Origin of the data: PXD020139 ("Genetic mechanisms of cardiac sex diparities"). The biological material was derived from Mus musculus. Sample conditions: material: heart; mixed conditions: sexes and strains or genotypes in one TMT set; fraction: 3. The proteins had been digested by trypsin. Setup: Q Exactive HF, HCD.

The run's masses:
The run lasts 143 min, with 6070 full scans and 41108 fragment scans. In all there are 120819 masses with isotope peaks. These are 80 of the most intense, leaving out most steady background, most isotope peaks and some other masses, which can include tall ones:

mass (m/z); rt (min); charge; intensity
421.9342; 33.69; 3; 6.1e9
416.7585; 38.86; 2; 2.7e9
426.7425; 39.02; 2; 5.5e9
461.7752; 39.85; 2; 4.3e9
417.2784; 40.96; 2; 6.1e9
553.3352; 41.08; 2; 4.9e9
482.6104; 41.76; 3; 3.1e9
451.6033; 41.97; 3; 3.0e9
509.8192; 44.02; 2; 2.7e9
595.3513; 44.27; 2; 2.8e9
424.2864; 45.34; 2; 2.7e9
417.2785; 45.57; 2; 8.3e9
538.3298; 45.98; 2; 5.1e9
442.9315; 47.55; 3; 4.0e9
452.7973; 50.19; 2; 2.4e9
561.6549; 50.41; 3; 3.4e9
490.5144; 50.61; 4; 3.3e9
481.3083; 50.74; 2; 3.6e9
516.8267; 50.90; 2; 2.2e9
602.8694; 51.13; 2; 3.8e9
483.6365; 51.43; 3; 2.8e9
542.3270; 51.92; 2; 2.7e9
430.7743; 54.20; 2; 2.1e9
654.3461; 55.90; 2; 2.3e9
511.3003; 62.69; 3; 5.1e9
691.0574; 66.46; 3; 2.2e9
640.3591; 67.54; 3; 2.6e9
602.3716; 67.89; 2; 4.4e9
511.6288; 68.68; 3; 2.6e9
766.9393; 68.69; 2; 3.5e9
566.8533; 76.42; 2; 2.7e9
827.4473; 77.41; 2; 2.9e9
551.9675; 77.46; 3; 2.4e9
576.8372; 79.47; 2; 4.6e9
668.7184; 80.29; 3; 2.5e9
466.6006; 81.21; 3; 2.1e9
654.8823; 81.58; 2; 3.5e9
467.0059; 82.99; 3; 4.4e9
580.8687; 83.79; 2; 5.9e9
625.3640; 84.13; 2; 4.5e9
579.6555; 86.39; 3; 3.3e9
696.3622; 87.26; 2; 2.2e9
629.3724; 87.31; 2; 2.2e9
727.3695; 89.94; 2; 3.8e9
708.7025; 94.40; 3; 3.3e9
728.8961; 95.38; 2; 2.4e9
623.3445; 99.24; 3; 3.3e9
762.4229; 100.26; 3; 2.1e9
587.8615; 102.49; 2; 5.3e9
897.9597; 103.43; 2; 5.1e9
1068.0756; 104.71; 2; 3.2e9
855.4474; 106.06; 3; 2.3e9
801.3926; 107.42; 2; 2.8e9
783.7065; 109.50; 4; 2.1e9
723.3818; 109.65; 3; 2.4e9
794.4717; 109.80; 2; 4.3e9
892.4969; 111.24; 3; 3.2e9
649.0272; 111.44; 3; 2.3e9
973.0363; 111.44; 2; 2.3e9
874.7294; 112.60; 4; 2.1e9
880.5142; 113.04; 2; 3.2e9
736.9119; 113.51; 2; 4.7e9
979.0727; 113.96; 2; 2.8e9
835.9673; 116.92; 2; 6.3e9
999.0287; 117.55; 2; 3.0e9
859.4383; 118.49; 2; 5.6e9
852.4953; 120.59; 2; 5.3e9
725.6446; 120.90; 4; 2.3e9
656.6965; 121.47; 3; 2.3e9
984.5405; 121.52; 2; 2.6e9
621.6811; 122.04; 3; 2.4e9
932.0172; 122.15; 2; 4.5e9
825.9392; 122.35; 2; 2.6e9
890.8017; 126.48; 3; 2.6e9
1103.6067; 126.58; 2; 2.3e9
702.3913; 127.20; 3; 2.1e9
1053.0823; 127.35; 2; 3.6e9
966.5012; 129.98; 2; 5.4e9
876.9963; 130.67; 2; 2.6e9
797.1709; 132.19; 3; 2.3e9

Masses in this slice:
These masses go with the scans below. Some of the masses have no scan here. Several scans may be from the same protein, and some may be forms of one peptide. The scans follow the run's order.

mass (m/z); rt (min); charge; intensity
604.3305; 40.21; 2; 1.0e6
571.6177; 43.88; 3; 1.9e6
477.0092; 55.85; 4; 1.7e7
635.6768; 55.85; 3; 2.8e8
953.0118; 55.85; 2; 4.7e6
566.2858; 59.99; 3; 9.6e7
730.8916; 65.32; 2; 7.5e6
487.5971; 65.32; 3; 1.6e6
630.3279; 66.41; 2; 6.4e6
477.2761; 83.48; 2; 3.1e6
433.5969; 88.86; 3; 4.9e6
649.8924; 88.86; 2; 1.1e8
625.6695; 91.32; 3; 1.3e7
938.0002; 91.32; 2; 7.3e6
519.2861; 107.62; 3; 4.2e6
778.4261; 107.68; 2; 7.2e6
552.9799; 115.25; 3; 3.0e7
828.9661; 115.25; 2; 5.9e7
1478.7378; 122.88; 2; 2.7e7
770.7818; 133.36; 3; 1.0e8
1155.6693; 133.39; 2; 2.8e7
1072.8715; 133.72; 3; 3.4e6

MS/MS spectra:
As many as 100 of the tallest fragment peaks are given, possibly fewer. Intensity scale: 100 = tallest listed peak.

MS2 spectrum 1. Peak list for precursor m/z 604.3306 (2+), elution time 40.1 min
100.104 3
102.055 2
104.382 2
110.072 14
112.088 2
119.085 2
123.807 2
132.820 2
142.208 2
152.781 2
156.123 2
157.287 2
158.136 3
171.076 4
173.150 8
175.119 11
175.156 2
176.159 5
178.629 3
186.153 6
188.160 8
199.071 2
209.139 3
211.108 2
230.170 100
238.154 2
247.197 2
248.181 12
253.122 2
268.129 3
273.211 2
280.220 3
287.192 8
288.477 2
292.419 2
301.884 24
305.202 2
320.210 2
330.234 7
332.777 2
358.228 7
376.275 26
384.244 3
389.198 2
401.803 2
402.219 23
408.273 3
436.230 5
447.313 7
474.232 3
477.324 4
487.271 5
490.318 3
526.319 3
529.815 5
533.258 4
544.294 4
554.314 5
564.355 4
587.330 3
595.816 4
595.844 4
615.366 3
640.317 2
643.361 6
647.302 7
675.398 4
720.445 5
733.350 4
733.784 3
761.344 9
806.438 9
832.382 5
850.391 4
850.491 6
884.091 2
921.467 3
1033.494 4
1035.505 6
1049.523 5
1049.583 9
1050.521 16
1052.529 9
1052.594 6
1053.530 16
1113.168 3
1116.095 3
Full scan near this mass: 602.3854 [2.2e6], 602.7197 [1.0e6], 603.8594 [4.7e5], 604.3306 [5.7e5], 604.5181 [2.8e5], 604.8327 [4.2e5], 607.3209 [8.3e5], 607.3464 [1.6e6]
Peptide call: [TMT6plex]-GDMNNAK[TMT6plex]
Estimated confidence: 99%
Assignments: {"y1": 376.275, "y2": 447.313, "y4": 675.398, "y5": 806.438, "y6": 921.467, "b1": 287.192, "b2": 402.219, "b3": 533.258, "b4": 647.302, "b5": 761.344, "b6": 832.382, "a5": 733.350, "prec-NH3²⁺": 595.816, "cleaved tag": 230.170}

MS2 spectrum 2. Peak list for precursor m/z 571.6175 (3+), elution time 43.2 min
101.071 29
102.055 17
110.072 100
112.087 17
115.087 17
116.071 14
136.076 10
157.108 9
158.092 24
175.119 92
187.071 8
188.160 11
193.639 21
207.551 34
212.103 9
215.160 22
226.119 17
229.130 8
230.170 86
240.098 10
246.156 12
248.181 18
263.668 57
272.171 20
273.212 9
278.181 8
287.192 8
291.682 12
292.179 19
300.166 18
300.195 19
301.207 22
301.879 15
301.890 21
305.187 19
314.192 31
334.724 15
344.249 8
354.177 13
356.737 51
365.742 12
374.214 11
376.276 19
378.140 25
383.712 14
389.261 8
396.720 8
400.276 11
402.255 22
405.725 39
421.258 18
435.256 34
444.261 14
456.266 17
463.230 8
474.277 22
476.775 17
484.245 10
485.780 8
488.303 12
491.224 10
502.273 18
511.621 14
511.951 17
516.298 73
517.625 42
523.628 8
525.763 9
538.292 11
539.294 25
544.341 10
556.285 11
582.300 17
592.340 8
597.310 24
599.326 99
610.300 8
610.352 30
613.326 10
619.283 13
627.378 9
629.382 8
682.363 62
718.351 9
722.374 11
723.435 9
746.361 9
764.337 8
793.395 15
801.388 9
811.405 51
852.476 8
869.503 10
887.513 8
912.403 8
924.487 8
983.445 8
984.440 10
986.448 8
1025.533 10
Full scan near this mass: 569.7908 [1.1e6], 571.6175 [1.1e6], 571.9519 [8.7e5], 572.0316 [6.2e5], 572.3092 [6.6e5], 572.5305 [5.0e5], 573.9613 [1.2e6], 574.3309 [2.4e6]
Peptide call: [TMT6plex]-RAS[Phospho]TIEM[Oxidation]PQQAR
Estimated confidence: 75%
Competing matches: [TMT6plex]-RAST[Phospho]IEM[Oxidation]PQQAR [25%]
The peaks do not settle the modification site.
Assignments, assuming the first: {"y1": 175.119, "y2": 246.156, "y3": 374.214, "y4": 502.273, "y5": 599.326, "y5²⁺": 300.166, "y6": 746.361, "b1²⁺": 193.639, "b6²⁺": 484.245, "y1-H2O": 157.108, "y1-NH3": 158.092, "y2-NH3": 229.130, "y5-NH3": 582.300, "y6-CH4SO": 682.363, "y7-CH4SO": 811.405, "y8-CH4SO": 924.487, "y9-CH4SO": 1025.533, "b3-H3PO4²⁺": 263.668, "b4-H3PO4": 627.378, "b4-H3PO4²⁺": 314.192, "b4-H2O²⁺": 354.177, "b6-H3PO4": 869.503, "b6-H3PO4²⁺": 435.256, "imm. Q": 101.071, "imm. E": 102.055, "imm. R-NH3": 112.087, "cleaved tag": 230.170}

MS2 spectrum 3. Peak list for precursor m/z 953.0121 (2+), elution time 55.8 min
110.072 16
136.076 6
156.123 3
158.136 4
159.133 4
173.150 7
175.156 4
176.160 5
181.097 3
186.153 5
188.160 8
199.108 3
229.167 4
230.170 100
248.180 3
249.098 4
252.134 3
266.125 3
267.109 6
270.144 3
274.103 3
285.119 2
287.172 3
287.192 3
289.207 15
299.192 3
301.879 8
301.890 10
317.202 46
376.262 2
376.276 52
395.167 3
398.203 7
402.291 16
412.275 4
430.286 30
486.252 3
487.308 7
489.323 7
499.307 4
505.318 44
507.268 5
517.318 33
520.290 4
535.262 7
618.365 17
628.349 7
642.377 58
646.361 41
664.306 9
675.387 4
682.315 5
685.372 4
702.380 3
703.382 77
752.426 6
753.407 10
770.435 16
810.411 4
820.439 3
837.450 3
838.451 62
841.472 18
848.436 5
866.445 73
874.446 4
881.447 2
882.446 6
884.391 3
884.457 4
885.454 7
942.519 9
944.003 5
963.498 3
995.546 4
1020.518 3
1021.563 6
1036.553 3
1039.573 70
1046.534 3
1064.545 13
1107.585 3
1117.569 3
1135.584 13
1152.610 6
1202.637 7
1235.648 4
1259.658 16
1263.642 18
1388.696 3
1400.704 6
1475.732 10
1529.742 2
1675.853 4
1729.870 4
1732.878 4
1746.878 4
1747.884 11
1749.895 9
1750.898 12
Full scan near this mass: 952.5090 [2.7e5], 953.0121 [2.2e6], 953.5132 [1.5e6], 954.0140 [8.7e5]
Peptide call: [TMT6plex]-SLSEGYPTAQHEK[TMT6plex]
Estimated confidence: 99%
Assignments: {"y1": 376.276, "y2": 505.318, "y3": 642.377, "y4": 770.435, "y5": 841.472, "y6": 942.519, "y7": 1039.573, "y7²⁺": 520.290, "y8": 1202.637, "y9": 1259.658, "y10": 1388.696, "y11": 1475.732, "b1": 317.202, "b2": 430.286, "b3": 517.318, "b4": 646.361, "b5": 703.382, "b6": 866.445, "b7": 963.498, "b8": 1064.545, "b9": 1135.584, "b10": 1263.642, "b11": 1400.704, "b12": 1529.742, "y2-H2O": 487.308, "y4-H2O": 752.426, "y4-NH3": 753.407, "y7-H2O": 1021.563, "b2-H2O": 412.275, "b3-H2O": 499.307, "b4-H2O": 628.349, "b5-H2O": 685.372, "b6-H2O": 848.436, "b8-H2O": 1046.534, "b9-H2O": 1117.569, "a1": 289.207, "a2": 402.291, "a3": 489.323, "a4": 618.365, "a5": 675.387, "a6": 838.451, "a8": 1036.553, "a9": 1107.585, "a10": 1235.648, "prec-H2O²⁺": 944.003, "internal PT-H2O": 181.097, "internal PT": 199.108, "internal HE-H2O": 249.098, "internal PTA-H2O": 252.134, "internal QH": 266.125, "internal HE": 267.109, "internal PTA": 270.144, "internal SEG": 274.103, "internal QHE": 395.167, "internal PTAQ": 398.203, "internal PTAQH": 535.262, "internal PTAQHE": 664.306, "imm. H": 110.072, "imm. Y": 136.076, "cleaved tag": 230.170}

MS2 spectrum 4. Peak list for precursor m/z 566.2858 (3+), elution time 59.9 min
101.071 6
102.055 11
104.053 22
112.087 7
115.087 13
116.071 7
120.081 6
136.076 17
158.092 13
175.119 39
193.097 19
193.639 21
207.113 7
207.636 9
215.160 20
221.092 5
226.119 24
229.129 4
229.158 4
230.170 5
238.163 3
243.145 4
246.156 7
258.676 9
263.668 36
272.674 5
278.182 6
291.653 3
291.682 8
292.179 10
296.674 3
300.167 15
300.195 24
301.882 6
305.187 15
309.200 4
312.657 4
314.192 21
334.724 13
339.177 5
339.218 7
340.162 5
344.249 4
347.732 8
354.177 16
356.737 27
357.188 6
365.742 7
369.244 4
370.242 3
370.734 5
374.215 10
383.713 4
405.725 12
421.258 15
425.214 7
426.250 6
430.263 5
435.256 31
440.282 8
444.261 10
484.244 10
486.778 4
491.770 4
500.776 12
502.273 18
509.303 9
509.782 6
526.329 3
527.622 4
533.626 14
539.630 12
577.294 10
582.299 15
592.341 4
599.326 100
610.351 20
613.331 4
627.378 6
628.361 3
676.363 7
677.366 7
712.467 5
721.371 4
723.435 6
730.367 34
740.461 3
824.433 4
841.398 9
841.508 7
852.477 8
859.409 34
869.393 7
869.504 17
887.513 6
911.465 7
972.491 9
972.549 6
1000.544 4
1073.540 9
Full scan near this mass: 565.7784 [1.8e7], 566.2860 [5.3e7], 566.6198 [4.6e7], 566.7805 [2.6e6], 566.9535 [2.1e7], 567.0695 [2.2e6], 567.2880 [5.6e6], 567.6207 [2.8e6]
Peptide call: [TMT6plex]-RAS[Phospho]TIEMPQQAR
Estimated confidence: 99%
Assignments: {"y1": 175.119, "y2": 246.156, "y3": 374.215, "y4": 502.273, "y5": 599.326, "y5²⁺": 300.167, "y6": 730.367, "y7": 859.409, "y8": 972.491, "y9": 1073.540, "b1²⁺": 193.639, "b2²⁺": 229.158, "b3²⁺": 312.657, "b6²⁺": 484.244, "y1-NH3": 158.092, "y2-NH3": 229.129, "y3-NH3": 357.188, "y5-NH3": 582.299, "y5-NH3²⁺": 291.653, "y7-H2O": 841.398, "b2-NH3": 440.282, "b3-H3PO4": 526.329, "b3-H3PO4²⁺": 263.668, "b4-H3PO4": 627.378, "b4-H3PO4²⁺": 314.192, "b4-H2O²⁺": 354.177, "b5-H3PO4": 740.461, "b5-H3PO4²⁺": 370.734, "b6-H3PO4": 869.504, "b6-H3PO4²⁺": 435.256, "b7-H3PO4": 1000.544, "b7-H3PO4²⁺": 500.776, "b9-H3PO4²⁺": 613.331, "b10-H3PO4²⁺": 677.366, "prec-H3PO4³⁺": 533.626, "internal PQ": 226.119, "internal PQQA": 425.214, "imm. Q": 101.071, "imm. E": 102.055, "imm. M": 104.053, "imm. R-NH3": 112.087, "cleaved tag": 230.170}

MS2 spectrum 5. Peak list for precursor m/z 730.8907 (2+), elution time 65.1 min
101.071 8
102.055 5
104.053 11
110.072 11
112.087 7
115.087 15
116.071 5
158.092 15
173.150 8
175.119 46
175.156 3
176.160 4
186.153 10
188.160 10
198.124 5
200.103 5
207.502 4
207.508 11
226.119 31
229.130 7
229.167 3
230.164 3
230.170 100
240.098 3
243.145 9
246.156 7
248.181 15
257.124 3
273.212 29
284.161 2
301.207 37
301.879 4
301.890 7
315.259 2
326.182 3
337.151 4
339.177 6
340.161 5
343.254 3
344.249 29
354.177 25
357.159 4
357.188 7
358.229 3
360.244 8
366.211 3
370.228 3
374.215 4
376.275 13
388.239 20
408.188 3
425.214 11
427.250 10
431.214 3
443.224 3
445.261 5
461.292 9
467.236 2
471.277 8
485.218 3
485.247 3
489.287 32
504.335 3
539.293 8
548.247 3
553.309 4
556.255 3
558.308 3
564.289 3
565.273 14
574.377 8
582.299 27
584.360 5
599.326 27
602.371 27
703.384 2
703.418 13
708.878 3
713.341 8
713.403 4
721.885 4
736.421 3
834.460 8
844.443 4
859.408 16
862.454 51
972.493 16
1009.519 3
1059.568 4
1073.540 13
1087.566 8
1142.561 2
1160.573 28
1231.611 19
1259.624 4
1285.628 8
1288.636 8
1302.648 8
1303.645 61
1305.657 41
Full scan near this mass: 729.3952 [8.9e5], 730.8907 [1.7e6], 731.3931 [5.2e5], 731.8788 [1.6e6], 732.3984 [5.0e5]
Against scan 4, this peptide measures about 236.07 Da lighter. Recurring here: scan 4's y1, y2, y3, y5, y7, y8 and y9.
Peptide call: [TMT6plex]-ASTIEMPQQAR
Estimated confidence: 99%
Assignments: {"y1": 175.119, "y2": 246.156, "y3": 374.215, "y5": 599.326, "y7": 859.408, "y8": 972.493, "y9": 1073.540, "y10": 1160.573, "b1": 301.207, "b2": 388.239, "b3": 489.287, "b4": 602.371, "b6": 862.454, "b8": 1087.566, "y1-NH3": 158.092, "y2-NH3": 229.130, "y3-NH3": 357.188, "y4-NH3": 485.247, "y5-NH3": 582.299, "y6-NH3": 713.341, "y10-H2O": 1142.561, "b2-H2O": 370.228, "b3-H2O": 471.277, "b4-H2O": 584.360, "b5-H2O": 713.403, "b6-H2O": 844.443, "a1": 273.212, "a2": 360.244, "a3": 461.292, "a4": 574.377, "a6": 834.460, "a8": 1059.568, "prec-H2O²⁺": 721.885, "internal PQ-CO": 198.124, "internal QA": 200.103, "internal PQ": 226.119, "internal QQ": 257.124, "internal PQQ": 354.177, "internal MPQ": 357.159, "internal PQQA": 425.214, "internal STIE": 431.214, "internal MPQQ": 485.218, "imm. Q": 101.071, "imm. E": 102.055, "imm. M": 104.053, "imm. R-NH3": 112.087, "cleaved tag": 230.170}

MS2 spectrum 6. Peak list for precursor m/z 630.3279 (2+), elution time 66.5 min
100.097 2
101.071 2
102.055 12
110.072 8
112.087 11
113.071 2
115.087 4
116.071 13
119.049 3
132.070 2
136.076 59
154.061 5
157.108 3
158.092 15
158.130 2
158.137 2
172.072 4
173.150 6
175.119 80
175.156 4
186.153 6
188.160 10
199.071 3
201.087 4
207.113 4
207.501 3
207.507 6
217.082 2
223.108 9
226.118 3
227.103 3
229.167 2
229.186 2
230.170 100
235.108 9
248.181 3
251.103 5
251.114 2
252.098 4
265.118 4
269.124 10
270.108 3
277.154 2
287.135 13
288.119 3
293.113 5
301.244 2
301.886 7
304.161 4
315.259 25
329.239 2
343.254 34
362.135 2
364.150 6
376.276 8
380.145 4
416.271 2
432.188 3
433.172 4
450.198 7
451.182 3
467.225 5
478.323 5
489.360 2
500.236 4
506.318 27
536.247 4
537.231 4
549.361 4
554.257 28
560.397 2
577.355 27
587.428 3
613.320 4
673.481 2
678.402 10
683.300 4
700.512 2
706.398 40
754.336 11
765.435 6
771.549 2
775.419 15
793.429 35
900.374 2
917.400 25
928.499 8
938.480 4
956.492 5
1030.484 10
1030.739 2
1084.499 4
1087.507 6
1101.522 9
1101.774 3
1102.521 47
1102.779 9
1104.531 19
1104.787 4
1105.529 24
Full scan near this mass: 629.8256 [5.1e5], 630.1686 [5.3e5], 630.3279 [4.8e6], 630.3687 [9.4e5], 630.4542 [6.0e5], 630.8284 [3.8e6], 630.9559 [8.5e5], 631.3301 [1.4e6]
Peptide call: [TMT6plex]-LYAESYER
Estimated confidence: 99%
Assignments: {"y1": 175.119, "y2": 304.161, "y3": 467.225, "y4": 554.257, "y5": 683.300, "y6": 754.336, "y7": 917.400, "b1": 343.254, "b2": 506.318, "b3": 577.355, "b4": 706.398, "b5": 793.429, "b6": 956.492, "y1-H2O": 157.108, "y1-NH3": 158.092, "y2-NH3": 287.135, "y3-NH3": 450.198, "y4-H2O": 536.247, "y4-NH3": 537.231, "y7-NH3": 900.374, "b5-H2O": 775.419, "b6-H2O": 938.480, "a1": 315.259, "a2": 478.323, "a3": 549.361, "a4": 678.402, "a5": 765.435, "a6": 928.499, "internal ES-H2O": 199.071, "internal AE": 201.087, "internal YA-CO": 207.113, "internal ES": 217.082, "internal SY-CO": 223.108, "internal YA": 235.108, "internal SY": 251.103, "internal YE-CO": 265.118, "internal AES-H2O": 270.108, "internal AES": 288.119, "internal YE": 293.113, "internal ESY-H2O": 362.135, "internal YAE": 364.150, "internal ESY": 380.145, "internal YAES": 451.182, "imm. E": 102.055, "imm. R-NH3": 112.087, "imm. Y": 136.076, "cleaved tag": 230.170}

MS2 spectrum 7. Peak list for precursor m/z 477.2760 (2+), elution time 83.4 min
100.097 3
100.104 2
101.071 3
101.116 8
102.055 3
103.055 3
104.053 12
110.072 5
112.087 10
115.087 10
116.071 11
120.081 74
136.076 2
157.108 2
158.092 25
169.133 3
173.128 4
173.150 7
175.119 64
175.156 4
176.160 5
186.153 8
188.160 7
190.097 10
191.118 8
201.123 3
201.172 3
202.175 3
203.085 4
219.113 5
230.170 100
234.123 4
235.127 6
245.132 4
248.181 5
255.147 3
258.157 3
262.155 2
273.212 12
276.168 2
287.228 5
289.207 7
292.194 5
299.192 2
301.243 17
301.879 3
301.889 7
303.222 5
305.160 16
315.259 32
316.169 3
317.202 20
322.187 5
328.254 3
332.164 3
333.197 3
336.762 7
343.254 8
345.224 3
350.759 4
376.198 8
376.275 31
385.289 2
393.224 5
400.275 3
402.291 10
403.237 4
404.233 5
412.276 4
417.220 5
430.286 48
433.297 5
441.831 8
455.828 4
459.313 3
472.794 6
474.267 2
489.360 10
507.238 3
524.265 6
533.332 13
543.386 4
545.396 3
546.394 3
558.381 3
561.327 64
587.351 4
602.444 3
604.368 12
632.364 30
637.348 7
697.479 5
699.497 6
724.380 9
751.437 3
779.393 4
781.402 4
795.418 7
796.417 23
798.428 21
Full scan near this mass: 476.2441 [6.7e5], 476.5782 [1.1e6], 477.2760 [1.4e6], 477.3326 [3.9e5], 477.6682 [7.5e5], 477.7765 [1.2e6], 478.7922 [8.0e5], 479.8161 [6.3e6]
Peptide call: RRFTAFR
Estimated confidence: 75%
Assignments: {"y1": 175.119, "y2": 322.187, "y3": 393.224, "b4": 561.327, "b5": 632.364, "y1-H2O": 157.108, "y1-NH3": 158.092, "y2-NH3": 305.160, "y3-NH3": 376.198, "a4": 533.332, "a5": 604.368, "imm. R-NH3": 112.087, "imm. F": 120.081}

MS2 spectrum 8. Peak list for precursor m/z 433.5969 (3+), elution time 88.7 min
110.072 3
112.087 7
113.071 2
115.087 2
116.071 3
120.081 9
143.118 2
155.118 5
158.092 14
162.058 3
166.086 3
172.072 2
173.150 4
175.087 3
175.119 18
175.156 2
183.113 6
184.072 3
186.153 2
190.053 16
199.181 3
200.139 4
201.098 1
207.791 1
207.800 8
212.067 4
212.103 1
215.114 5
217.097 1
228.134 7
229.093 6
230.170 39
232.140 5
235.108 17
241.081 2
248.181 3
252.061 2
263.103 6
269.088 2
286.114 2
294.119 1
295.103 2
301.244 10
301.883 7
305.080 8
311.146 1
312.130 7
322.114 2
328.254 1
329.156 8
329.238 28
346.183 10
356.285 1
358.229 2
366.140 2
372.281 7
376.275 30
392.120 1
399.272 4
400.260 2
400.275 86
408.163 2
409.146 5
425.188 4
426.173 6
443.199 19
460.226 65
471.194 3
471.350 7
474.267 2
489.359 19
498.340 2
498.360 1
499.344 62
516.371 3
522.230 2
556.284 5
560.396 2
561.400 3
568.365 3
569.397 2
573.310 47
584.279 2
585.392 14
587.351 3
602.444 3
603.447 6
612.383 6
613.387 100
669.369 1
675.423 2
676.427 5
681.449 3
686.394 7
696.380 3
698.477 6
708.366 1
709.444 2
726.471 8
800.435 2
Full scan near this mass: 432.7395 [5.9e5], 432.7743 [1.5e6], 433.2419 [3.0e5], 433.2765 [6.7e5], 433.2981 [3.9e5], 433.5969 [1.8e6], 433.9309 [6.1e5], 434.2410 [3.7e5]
Peptide call: [TMT6plex]-VAVNILNNGR
Estimated confidence: 99%
Assignments: {"y1": 175.119, "y2": 232.140, "y3": 346.183, "y4": 460.226, "y5": 573.310, "y6": 686.394, "y7": 800.435, "b1": 329.238, "b2": 400.275, "b3": 499.344, "b4": 613.387, "b5": 726.471, "y1-NH3": 158.092, "y2-NH3": 215.114, "y3-NH3": 329.156, "y4-NH3": 443.199, "y5-NH3": 556.284, "y6-NH3": 669.369, "b5-NH3": 709.444, "a1": 301.244, "a2": 372.281, "a3": 471.350, "a4": 585.392, "a5": 698.477, "internal NG": 172.072, "internal NI-CO": 200.139, "internal NN-CO": 201.098, "internal NI": 228.134, "internal NN": 229.093, "internal NNG": 286.114, "imm. R-NH3": 112.087, "cleaved tag": 230.170}

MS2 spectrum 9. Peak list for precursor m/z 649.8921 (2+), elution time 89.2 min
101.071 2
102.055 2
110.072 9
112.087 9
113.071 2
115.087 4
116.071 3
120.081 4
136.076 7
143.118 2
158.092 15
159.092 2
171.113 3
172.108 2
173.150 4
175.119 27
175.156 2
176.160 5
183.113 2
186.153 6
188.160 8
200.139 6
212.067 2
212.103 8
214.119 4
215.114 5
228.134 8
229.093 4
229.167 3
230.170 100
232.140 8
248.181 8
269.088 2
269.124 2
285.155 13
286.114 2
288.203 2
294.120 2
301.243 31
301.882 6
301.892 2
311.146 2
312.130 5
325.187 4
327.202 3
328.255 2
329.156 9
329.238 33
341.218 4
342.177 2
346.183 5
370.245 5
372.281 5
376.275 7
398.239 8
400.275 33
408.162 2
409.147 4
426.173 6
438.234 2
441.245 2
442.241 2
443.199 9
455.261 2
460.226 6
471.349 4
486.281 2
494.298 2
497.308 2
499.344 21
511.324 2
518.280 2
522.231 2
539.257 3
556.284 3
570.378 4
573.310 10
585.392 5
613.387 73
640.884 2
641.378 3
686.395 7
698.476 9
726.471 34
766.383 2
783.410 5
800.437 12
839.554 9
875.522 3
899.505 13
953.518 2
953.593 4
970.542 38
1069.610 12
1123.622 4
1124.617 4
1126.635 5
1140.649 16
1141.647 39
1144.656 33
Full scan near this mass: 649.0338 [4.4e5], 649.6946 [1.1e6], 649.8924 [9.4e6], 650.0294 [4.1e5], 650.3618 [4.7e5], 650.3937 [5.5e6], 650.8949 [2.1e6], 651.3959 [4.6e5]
Same neutral mass as scan 8, in a different charge state and at about the same time. The peaks in common include scan 8's b5, y1, y2, y3, y4, y5, y6 and y7.
Peptide call: [TMT6plex]-VAVNILNNGR
Estimated confidence: 99%
Assignments: {"y1": 175.119, "y2": 232.140, "y3": 346.183, "y4": 460.226, "y5": 573.310, "y6": 686.395, "y7": 800.437, "y8": 899.505, "y9": 970.542, "b1": 329.238, "b2": 400.275, "b3": 499.344, "b4": 613.387, "b5": 726.471, "b6": 839.554, "b7": 953.593, "y1-NH3": 158.092, "y2-NH3": 215.114, "y3-NH3": 329.156, "y4-NH3": 443.199, "y5-NH3": 556.284, "y7-NH3": 783.410, "y9-NH3": 953.518, "a1": 301.243, "a2": 372.281, "a3": 471.349, "a4": 585.392, "a5": 698.476, "prec-H2O²⁺": 640.884, "prec-NH3²⁺": 641.378, "internal AV-CO": 143.118, "internal AV": 171.113, "internal NI-CO": 200.139, "internal VN": 214.119, "internal NI": 228.134, "internal NN": 229.093, "internal AVN": 285.155, "internal NNG": 286.114, "internal VNI": 327.202, "internal NIL": 341.218, "internal LNN": 342.177, "internal AVNI": 398.239, "internal NILN": 455.261, "imm. R-NH3": 112.087, "cleaved tag": 230.170}

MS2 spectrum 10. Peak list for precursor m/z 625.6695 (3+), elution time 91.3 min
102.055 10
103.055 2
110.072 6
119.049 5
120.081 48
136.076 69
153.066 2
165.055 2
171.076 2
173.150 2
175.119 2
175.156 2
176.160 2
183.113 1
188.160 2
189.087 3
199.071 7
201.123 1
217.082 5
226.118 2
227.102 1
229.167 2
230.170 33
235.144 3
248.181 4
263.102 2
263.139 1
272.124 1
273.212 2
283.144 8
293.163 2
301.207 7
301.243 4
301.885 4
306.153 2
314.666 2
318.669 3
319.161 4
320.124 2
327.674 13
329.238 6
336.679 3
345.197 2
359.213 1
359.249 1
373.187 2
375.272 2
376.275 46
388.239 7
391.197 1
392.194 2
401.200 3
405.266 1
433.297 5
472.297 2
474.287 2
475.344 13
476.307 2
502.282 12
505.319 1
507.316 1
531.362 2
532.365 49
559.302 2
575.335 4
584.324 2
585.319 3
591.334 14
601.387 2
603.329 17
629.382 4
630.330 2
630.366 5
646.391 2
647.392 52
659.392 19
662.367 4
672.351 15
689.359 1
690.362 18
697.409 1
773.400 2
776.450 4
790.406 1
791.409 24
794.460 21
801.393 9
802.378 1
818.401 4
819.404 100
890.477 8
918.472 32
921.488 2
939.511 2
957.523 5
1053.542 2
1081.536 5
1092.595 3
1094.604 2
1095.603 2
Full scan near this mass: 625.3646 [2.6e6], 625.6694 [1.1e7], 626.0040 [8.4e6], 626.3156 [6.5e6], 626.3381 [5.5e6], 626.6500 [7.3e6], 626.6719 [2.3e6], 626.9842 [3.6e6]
Peptide call: [TMT6plex]-ASNTSEVYFDGVK[TMT6plex]
Estimated confidence: 99%
Assignments: {"y1": 376.275, "y2": 475.344, "y3": 532.365, "y4": 647.392, "y5": 794.460, "y6": 957.523, "b1": 301.207, "b2": 388.239, "b3": 502.282, "b4": 603.329, "b5": 690.362, "b6": 819.404, "b7": 918.472, "b8": 1081.536, "y1-NH3": 359.249, "y4-H2O": 629.382, "y4-NH3": 630.366, "y5-H2O": 776.450, "y6-H2O": 939.511, "b4-H2O": 585.319, "b5-H2O": 672.351, "b6-H2O": 801.393, "b6-NH3": 802.378, "a1": 273.212, "a3": 474.287, "a4": 575.335, "a5": 662.367, "a6": 791.409, "a7": 890.477, "a8": 1053.542, "internal TS-H2O": 171.076, "internal TS": 189.087, "internal SE-H2O": 199.071, "internal SE": 217.082, "internal VY-CO": 235.144, "internal FD": 263.102, "internal VY": 263.139, "internal DGV": 272.124, "internal FDG": 320.124, "imm. E": 102.055, "imm. F": 120.081, "imm. Y": 136.076, "cleaved tag": 230.170}

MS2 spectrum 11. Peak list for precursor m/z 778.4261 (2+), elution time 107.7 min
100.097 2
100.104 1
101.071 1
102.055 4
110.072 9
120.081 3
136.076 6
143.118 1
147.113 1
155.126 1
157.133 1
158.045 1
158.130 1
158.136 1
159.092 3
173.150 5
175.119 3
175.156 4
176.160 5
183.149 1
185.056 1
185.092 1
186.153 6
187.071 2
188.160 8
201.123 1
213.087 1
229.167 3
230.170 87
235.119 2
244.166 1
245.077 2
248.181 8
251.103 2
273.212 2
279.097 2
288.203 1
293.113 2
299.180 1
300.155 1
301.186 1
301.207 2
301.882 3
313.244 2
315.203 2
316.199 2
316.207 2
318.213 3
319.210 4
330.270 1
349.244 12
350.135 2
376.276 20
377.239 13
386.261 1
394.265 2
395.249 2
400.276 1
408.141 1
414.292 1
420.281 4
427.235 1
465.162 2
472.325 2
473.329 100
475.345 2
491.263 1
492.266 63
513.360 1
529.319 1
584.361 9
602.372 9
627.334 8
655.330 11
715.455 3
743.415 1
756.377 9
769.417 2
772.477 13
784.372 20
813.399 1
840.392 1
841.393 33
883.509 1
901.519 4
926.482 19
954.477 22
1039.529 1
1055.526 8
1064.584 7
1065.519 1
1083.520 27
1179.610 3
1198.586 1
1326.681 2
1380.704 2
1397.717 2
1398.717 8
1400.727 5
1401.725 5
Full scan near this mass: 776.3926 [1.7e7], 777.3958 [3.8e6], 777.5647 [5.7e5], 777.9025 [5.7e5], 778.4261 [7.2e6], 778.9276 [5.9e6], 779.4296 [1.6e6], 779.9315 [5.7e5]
Peptide call: [TMT6plex]-FDYEGLEPK[TMT6plex]
Estimated confidence: 99%
Assignments: {"y1": 376.276, "y2": 473.329, "y3": 602.372, "y4": 715.455, "y5": 772.477, "y6": 901.519, "y7": 1064.584, "y8": 1179.610, "b1": 377.239, "b2": 492.266, "b3": 655.330, "b4": 784.372, "b5": 841.393, "b6": 954.477, "b7": 1083.520, "y3-H2O": 584.361, "y6-H2O": 883.509, "b7-H2O": 1065.519, "a1": 349.244, "a3": 627.334, "a4": 756.377, "a5": 813.399, "a6": 926.482, "a7": 1055.526, "prec-H2O²⁺": 769.417, "internal EG": 187.071, "internal DY-CO": 251.103, "internal DY": 279.097, "internal YE": 293.113, "internal EGL": 300.155, "internal YEG": 350.135, "internal DYE": 408.141, "internal DYEG": 465.162, "imm. E": 102.055, "imm. F": 120.081, "imm. Y": 136.076, "cleaved tag": 230.170}

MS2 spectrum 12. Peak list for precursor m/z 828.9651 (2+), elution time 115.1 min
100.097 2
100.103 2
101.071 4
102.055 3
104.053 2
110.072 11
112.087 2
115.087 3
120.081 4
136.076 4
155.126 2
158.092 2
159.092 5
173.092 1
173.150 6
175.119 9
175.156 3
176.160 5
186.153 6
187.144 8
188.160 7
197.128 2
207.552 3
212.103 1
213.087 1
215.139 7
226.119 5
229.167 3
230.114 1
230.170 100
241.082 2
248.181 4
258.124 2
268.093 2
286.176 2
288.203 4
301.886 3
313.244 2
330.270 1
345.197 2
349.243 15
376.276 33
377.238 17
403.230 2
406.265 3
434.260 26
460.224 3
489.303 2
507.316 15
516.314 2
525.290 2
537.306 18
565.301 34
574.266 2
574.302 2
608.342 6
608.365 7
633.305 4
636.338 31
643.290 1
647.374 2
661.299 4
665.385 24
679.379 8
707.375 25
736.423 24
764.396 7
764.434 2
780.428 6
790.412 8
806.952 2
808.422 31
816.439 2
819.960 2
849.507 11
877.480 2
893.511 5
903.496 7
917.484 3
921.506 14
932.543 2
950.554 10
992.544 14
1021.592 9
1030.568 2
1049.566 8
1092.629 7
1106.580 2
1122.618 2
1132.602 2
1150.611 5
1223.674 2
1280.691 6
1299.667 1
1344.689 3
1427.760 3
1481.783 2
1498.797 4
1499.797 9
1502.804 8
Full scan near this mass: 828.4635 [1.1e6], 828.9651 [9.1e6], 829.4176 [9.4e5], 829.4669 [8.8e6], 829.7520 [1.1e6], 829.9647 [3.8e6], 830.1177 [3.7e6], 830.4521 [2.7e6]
Peptide call: [TMT6plex]-FGMAATLAGTMK[TMT6plex]
Estimated confidence: 99%
Assignments: {"y1": 376.276, "y2": 507.316, "y3": 608.365, "y4": 665.385, "y5": 736.423, "y6": 849.507, "y7": 950.554, "y8": 1021.592, "y9": 1092.629, "y10": 1223.674, "y11": 1280.691, "b1": 377.238, "b2": 434.260, "b3": 565.301, "b4": 636.338, "b5": 707.375, "b6": 808.422, "b7": 921.506, "b8": 992.544, "b9": 1049.566, "b10": 1150.611, "y2-H2O": 489.303, "y4-H2O": 647.374, "y7-H2O": 932.543, "b6-H2O": 790.412, "b7-H2O": 903.496, "b10-H2O": 1132.602, "a1": 349.243, "a2": 406.265, "a3": 537.306, "a4": 608.342, "a5": 679.379, "a6": 780.428, "a7": 893.511, "a10": 1122.618, "prec-H2O²⁺": 819.960, "internal AT": 173.092, "internal TL-CO": 187.144, "internal TL-H2O": 197.128, "internal AGT-H2O": 212.103, "internal TL": 215.139, "internal AGT": 230.114, "internal ATL": 286.176, "imm. M": 104.053, "imm. F": 120.081, "cleaved tag": 230.170}

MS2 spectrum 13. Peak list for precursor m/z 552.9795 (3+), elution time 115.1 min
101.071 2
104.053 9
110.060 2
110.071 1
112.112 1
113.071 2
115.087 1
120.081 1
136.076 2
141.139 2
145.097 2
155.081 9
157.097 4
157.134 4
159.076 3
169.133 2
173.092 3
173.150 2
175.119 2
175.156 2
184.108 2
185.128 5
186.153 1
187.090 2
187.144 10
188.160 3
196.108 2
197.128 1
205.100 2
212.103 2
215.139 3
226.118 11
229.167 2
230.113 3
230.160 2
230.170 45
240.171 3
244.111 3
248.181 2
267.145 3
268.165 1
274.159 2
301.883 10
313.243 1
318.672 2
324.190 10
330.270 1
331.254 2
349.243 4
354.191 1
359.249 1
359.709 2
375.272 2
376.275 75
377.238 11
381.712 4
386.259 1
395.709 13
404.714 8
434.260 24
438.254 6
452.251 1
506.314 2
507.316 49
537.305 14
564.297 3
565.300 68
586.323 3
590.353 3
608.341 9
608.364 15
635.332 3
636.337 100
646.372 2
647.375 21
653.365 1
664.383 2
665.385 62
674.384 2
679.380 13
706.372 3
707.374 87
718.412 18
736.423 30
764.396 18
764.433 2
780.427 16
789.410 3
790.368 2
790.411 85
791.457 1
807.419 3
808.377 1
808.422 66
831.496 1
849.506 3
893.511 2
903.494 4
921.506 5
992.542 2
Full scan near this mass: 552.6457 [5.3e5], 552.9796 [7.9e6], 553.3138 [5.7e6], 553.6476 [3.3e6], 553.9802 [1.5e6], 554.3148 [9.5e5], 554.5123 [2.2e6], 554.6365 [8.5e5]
Same neutral mass as scan 12, at another charge and at about the same time. Shared peaks include that scan's b7, b8, y1, y2, y3, y4, y5 and y6.
Peptide call: [TMT6plex]-FGMAATLAGTMK[TMT6plex]
Estimated confidence: 99%
Assignments: {"y1": 376.275, "y2": 507.316, "y3": 608.364, "y4": 665.385, "y5": 736.423, "y6": 849.506, "b1": 377.238, "b2": 434.260, "b3": 565.300, "b4": 636.337, "b5": 707.374, "b6": 808.422, "b7": 921.506, "b8": 992.542, "y1-NH3": 359.249, "y3-H2O": 590.353, "y4-H2O": 647.375, "y4-H2O²⁺": 324.190, "y5-H2O": 718.412, "y5-H2O²⁺": 359.709, "y6-H2O": 831.496, "b6-H2O": 790.411, "b7-H2O": 903.494, "a1": 349.243, "a3": 537.305, "a4": 608.341, "a5": 679.380, "a6": 780.427, "a7": 893.511, "internal AT-CO": 145.097, "internal AT-H2O": 155.081, "internal LA-CO": 157.134, "internal GT": 159.076, "internal AT": 173.092, "internal LA": 185.128, "internal TL-CO": 187.144, "internal TL-H2O": 197.128, "internal AGT-H2O": 212.103, "internal TL": 215.139, "internal AGT": 230.113, "imm. M": 104.053, "imm. F": 120.081, "cleaved tag": 230.170}

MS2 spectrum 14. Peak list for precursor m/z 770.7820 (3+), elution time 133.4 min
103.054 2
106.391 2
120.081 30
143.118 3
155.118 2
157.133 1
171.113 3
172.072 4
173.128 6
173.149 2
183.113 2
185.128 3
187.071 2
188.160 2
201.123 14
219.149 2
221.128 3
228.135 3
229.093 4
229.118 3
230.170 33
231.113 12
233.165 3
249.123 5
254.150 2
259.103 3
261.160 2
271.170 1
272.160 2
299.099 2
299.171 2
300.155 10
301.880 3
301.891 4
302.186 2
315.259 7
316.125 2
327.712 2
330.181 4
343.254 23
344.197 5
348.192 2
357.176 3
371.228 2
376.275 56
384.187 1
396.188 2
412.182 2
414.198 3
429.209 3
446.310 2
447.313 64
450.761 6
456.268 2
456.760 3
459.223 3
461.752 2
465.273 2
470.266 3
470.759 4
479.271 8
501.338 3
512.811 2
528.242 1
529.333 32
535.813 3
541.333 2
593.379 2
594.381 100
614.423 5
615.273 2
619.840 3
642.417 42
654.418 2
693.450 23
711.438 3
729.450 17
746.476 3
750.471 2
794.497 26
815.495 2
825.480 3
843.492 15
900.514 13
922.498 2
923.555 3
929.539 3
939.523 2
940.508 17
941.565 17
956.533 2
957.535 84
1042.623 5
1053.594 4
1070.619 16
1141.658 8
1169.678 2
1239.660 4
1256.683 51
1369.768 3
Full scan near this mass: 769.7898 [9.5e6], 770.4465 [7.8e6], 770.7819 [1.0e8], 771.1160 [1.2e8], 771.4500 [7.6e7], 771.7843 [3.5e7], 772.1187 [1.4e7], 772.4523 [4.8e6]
Peptide call: [TMT6plex]-IWISNGGLADIFTVFAK[TMT6plex]
Estimated confidence: 99%
Assignments: {"y1": 376.275, "y2": 447.313, "y3": 594.381, "y4": 693.450, "y5": 794.497, "y6": 941.565, "y8": 1169.678, "b1": 343.254, "b2": 529.333, "b3": 642.417, "b4": 729.450, "b5": 843.492, "b6": 900.514, "b7": 957.535, "b8": 1070.619, "b9": 1141.658, "b10": 1256.683, "b11": 1369.768, "y6-H2O": 923.555, "b4-H2O": 711.438, "b5-H2O": 825.480, "b7-H2O": 939.523, "b7-NH3": 940.508, "b8-NH3": 1053.594, "b10-NH3": 1239.660, "a1": 315.259, "a2": 501.338, "a3": 614.423, "a5": 815.495, "a7": 929.539, "a8": 1042.623, "internal GL-CO": 143.118, "internal LA-CO": 157.133, "internal GL": 171.113, "internal NG": 172.072, "internal IS-CO": 173.128, "internal IS-H2O": 183.113, "internal LA": 185.128, "internal AD": 187.071, "internal IS": 201.123, "internal FT-CO": 221.128, "internal GGL": 228.135, "internal NGG": 229.093, "internal DI": 229.118, "internal FT-H2O": 231.113, "internal IF-CO": 233.165, "internal FT": 249.123, "internal SNG": 259.103, "internal IF": 261.160, "internal GGLA": 299.171, "internal LAD": 300.155, "internal SNGG": 316.125, "internal FTV-H2O": 330.181, "internal FTV": 348.192, "internal GLAD": 357.176, "imm. F": 120.081, "cleaved tag": 230.170}

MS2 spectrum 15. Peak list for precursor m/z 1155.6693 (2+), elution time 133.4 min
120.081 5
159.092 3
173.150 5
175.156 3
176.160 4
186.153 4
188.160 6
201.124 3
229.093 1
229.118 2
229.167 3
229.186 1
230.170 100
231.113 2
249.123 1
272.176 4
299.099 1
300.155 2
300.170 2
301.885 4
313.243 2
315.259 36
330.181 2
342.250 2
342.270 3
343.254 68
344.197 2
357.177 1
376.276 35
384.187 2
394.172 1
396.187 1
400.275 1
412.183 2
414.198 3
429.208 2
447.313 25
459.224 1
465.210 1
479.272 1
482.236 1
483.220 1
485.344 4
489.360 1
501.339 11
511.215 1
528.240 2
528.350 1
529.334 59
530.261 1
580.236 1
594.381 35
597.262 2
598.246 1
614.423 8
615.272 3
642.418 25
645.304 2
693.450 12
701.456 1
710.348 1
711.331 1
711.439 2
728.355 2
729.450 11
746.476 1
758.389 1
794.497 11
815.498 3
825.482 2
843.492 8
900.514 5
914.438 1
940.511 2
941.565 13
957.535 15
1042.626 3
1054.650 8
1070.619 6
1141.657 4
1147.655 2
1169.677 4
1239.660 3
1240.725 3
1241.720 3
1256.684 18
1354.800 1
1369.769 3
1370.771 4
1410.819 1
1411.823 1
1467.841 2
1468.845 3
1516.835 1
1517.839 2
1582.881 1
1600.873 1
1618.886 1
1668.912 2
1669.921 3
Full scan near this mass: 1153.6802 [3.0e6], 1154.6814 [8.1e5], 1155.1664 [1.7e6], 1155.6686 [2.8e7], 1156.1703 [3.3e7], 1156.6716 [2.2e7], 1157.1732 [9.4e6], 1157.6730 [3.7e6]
Same neutral mass as scan 14, in a different charge state and at about the same time. Shared peaks include scan 14's b11, y1, y2, y3, y4, y5, y6 and y8.
Peptide call: [TMT6plex]-IWISNGGLADIFTVFAK[TMT6plex]
Estimated confidence: 99%
Assignments: {"y1": 376.276, "y2": 447.313, "y3": 594.381, "y4": 693.450, "y5": 794.497, "y6": 941.565, "y7": 1054.650, "y8": 1169.677, "y9": 1240.725, "y11": 1410.819, "y12": 1467.841, "y14": 1668.912, "b1": 343.254, "b2": 529.334, "b3": 642.418, "b4": 729.450, "b5": 843.492, "b6": 900.514, "b7": 957.535, "b8": 1070.619, "b9": 1141.657, "b10": 1256.684, "b11": 1369.769, "b12": 1516.835, "b4-H2O": 711.439, "b5-H2O": 825.482, "b7-NH3": 940.511, "b10-NH3": 1239.660, "a1": 315.259, "a2": 501.339, "a3": 614.423, "a4": 701.456, "a5": 815.498, "a8": 1042.626, "internal IS": 201.124, "internal NGG": 229.093, "internal DI": 229.118, "internal FT-H2O": 231.113, "internal FT": 249.123, "internal WI-CO": 272.176, "internal LAD": 300.155, "internal WI": 300.170, "internal GLAD": 357.177, "imm. F": 120.081, "imm. W": 159.092, "cleaved tag": 230.170, "y9 M+1": 1241.720, "b11 M+1": 1370.771, "y11 M+1": 1411.823, "y12 M+1": 1468.845, "y14 M+1": 1669.921}

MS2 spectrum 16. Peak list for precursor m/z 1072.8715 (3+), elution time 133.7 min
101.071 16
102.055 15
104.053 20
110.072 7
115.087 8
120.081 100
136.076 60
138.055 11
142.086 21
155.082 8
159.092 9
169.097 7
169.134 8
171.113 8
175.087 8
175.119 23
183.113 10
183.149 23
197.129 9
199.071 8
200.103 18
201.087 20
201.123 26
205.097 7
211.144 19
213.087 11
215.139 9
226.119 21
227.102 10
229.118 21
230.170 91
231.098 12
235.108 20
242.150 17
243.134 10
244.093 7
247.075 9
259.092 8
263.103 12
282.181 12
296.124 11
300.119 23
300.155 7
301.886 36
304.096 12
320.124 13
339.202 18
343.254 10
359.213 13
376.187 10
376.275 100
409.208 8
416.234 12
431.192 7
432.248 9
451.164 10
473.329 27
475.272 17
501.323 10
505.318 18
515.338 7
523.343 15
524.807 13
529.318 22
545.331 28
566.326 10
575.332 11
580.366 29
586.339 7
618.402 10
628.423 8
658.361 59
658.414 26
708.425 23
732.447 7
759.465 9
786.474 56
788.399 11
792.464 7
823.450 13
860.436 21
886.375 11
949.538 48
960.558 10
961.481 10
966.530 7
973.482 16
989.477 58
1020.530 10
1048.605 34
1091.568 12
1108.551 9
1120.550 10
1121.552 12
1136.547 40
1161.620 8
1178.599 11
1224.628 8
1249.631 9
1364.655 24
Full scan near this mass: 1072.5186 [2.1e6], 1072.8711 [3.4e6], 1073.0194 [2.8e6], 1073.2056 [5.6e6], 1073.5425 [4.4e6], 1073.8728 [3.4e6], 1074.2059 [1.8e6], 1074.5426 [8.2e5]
Peptide call: [TMT6plex]-MAILQYVTESMAYMLSANM[Oxidation]DQGFK[TMT6plex]
Estimated confidence: 45%
Competing matches: [TMT6plex]-MAILQYVTESMAYM[Oxidation]LSANMDQGFK[TMT6plex] [25%]; [TMT6plex]-MAILQYVTESM[Oxidation]AYMLSANMDQGFK[TMT6plex] [20%]
The peaks do not settle the modification site.
Assignments, assuming the first: {"y1": 376.275, "y2": 523.343, "y3": 580.366, "y4": 708.425, "y5": 823.450, "b2": 432.248, "b3": 545.331, "b4": 658.414, "b5": 786.474, "b6": 949.538, "b7": 1048.605, "y7-CH4SO": 1020.530, "y8-CH4SO": 1091.568, "y9-CH4SO": 1178.599, "imm. Q": 101.071, "imm. E": 102.055, "imm. M": 104.053, "imm. F": 120.081, "imm. Y": 136.076, "cleaved tag": 230.170}

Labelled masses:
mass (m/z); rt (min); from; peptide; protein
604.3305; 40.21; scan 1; [TMT6plex]-GDMNNAK[TMT6plex]; Cstf3
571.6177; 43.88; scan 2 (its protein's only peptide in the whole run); [TMT6plex]-RAS[Phospho]TIEM[Oxidation]PQQAR (site uncertain); Pln (rests on one peptide)
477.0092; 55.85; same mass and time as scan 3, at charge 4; [TMT6plex]-SLSEGYPTAQHEK[TMT6plex]; Acadvl
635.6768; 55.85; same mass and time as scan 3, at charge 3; [TMT6plex]-SLSEGYPTAQHEK[TMT6plex]; Acadvl
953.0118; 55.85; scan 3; [TMT6plex]-SLSEGYPTAQHEK[TMT6plex]; Acadvl
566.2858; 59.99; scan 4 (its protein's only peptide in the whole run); [TMT6plex]-RAS[Phospho]TIEMPQQAR; Pln (rests on one peptide)
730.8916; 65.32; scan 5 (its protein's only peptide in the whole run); [TMT6plex]-ASTIEMPQQAR; Pln (rests on one peptide)
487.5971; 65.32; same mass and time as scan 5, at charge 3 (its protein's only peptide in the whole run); [TMT6plex]-ASTIEMPQQAR; Pln (rests on one peptide)
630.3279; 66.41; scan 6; [TMT6plex]-LYAESYER; Pgm5
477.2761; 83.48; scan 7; RRFTAFR (uncertain); Cstf3, if the peptide is right
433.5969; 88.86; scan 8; [TMT6plex]-VAVNILNNGR; Acadvl
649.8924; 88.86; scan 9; [TMT6plex]-VAVNILNNGR; Acadvl
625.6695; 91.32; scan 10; [TMT6plex]-ASNTSEVYFDGVK[TMT6plex]; Acadvl
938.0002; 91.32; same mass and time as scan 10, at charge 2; [TMT6plex]-ASNTSEVYFDGVK[TMT6plex]; Acadvl
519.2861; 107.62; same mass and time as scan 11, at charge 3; [TMT6plex]-FDYEGLEPK[TMT6plex]; Pgm5
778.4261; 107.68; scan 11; [TMT6plex]-FDYEGLEPK[TMT6plex]; Pgm5
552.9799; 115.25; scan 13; [TMT6plex]-FGMAATLAGTMK[TMT6plex]; Acadvl
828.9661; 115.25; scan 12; [TMT6plex]-FGMAATLAGTMK[TMT6plex]; Acadvl
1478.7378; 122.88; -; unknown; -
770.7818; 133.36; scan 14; [TMT6plex]-IWISNGGLADIFTVFAK[TMT6plex]; Acadvl
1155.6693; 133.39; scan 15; [TMT6plex]-IWISNGGLADIFTVFAK[TMT6plex]; Acadvl
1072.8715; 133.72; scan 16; [TMT6plex]-MAILQYVTESMAYMLSANM[Oxidation]DQGFK[TMT6plex] (site uncertain); Acadvl

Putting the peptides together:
- Scans 2, 4 and 5: 2 peptides of Phospholamban (Pln, P61014). These scans cover residues 14-25 of its 52 residues.
- Scans 3, 8, 9, 10, 12, 13, 14, 15 and 16: 6 peptides of Very long-chain specific acyl-CoA dehydrogenase, mitochondrial (Acadvl, P50544). These scans cover residues 249-265, 305-317, 333-354, 387-410 and 589-601 of its 656 residues.
- Scans 6 and 11: 2 peptides of Phosphoglucomutase-like protein 5 (Pgm5, Q8BZF8). These scans cover residues 433-441 and 521-528 of its 567 residues.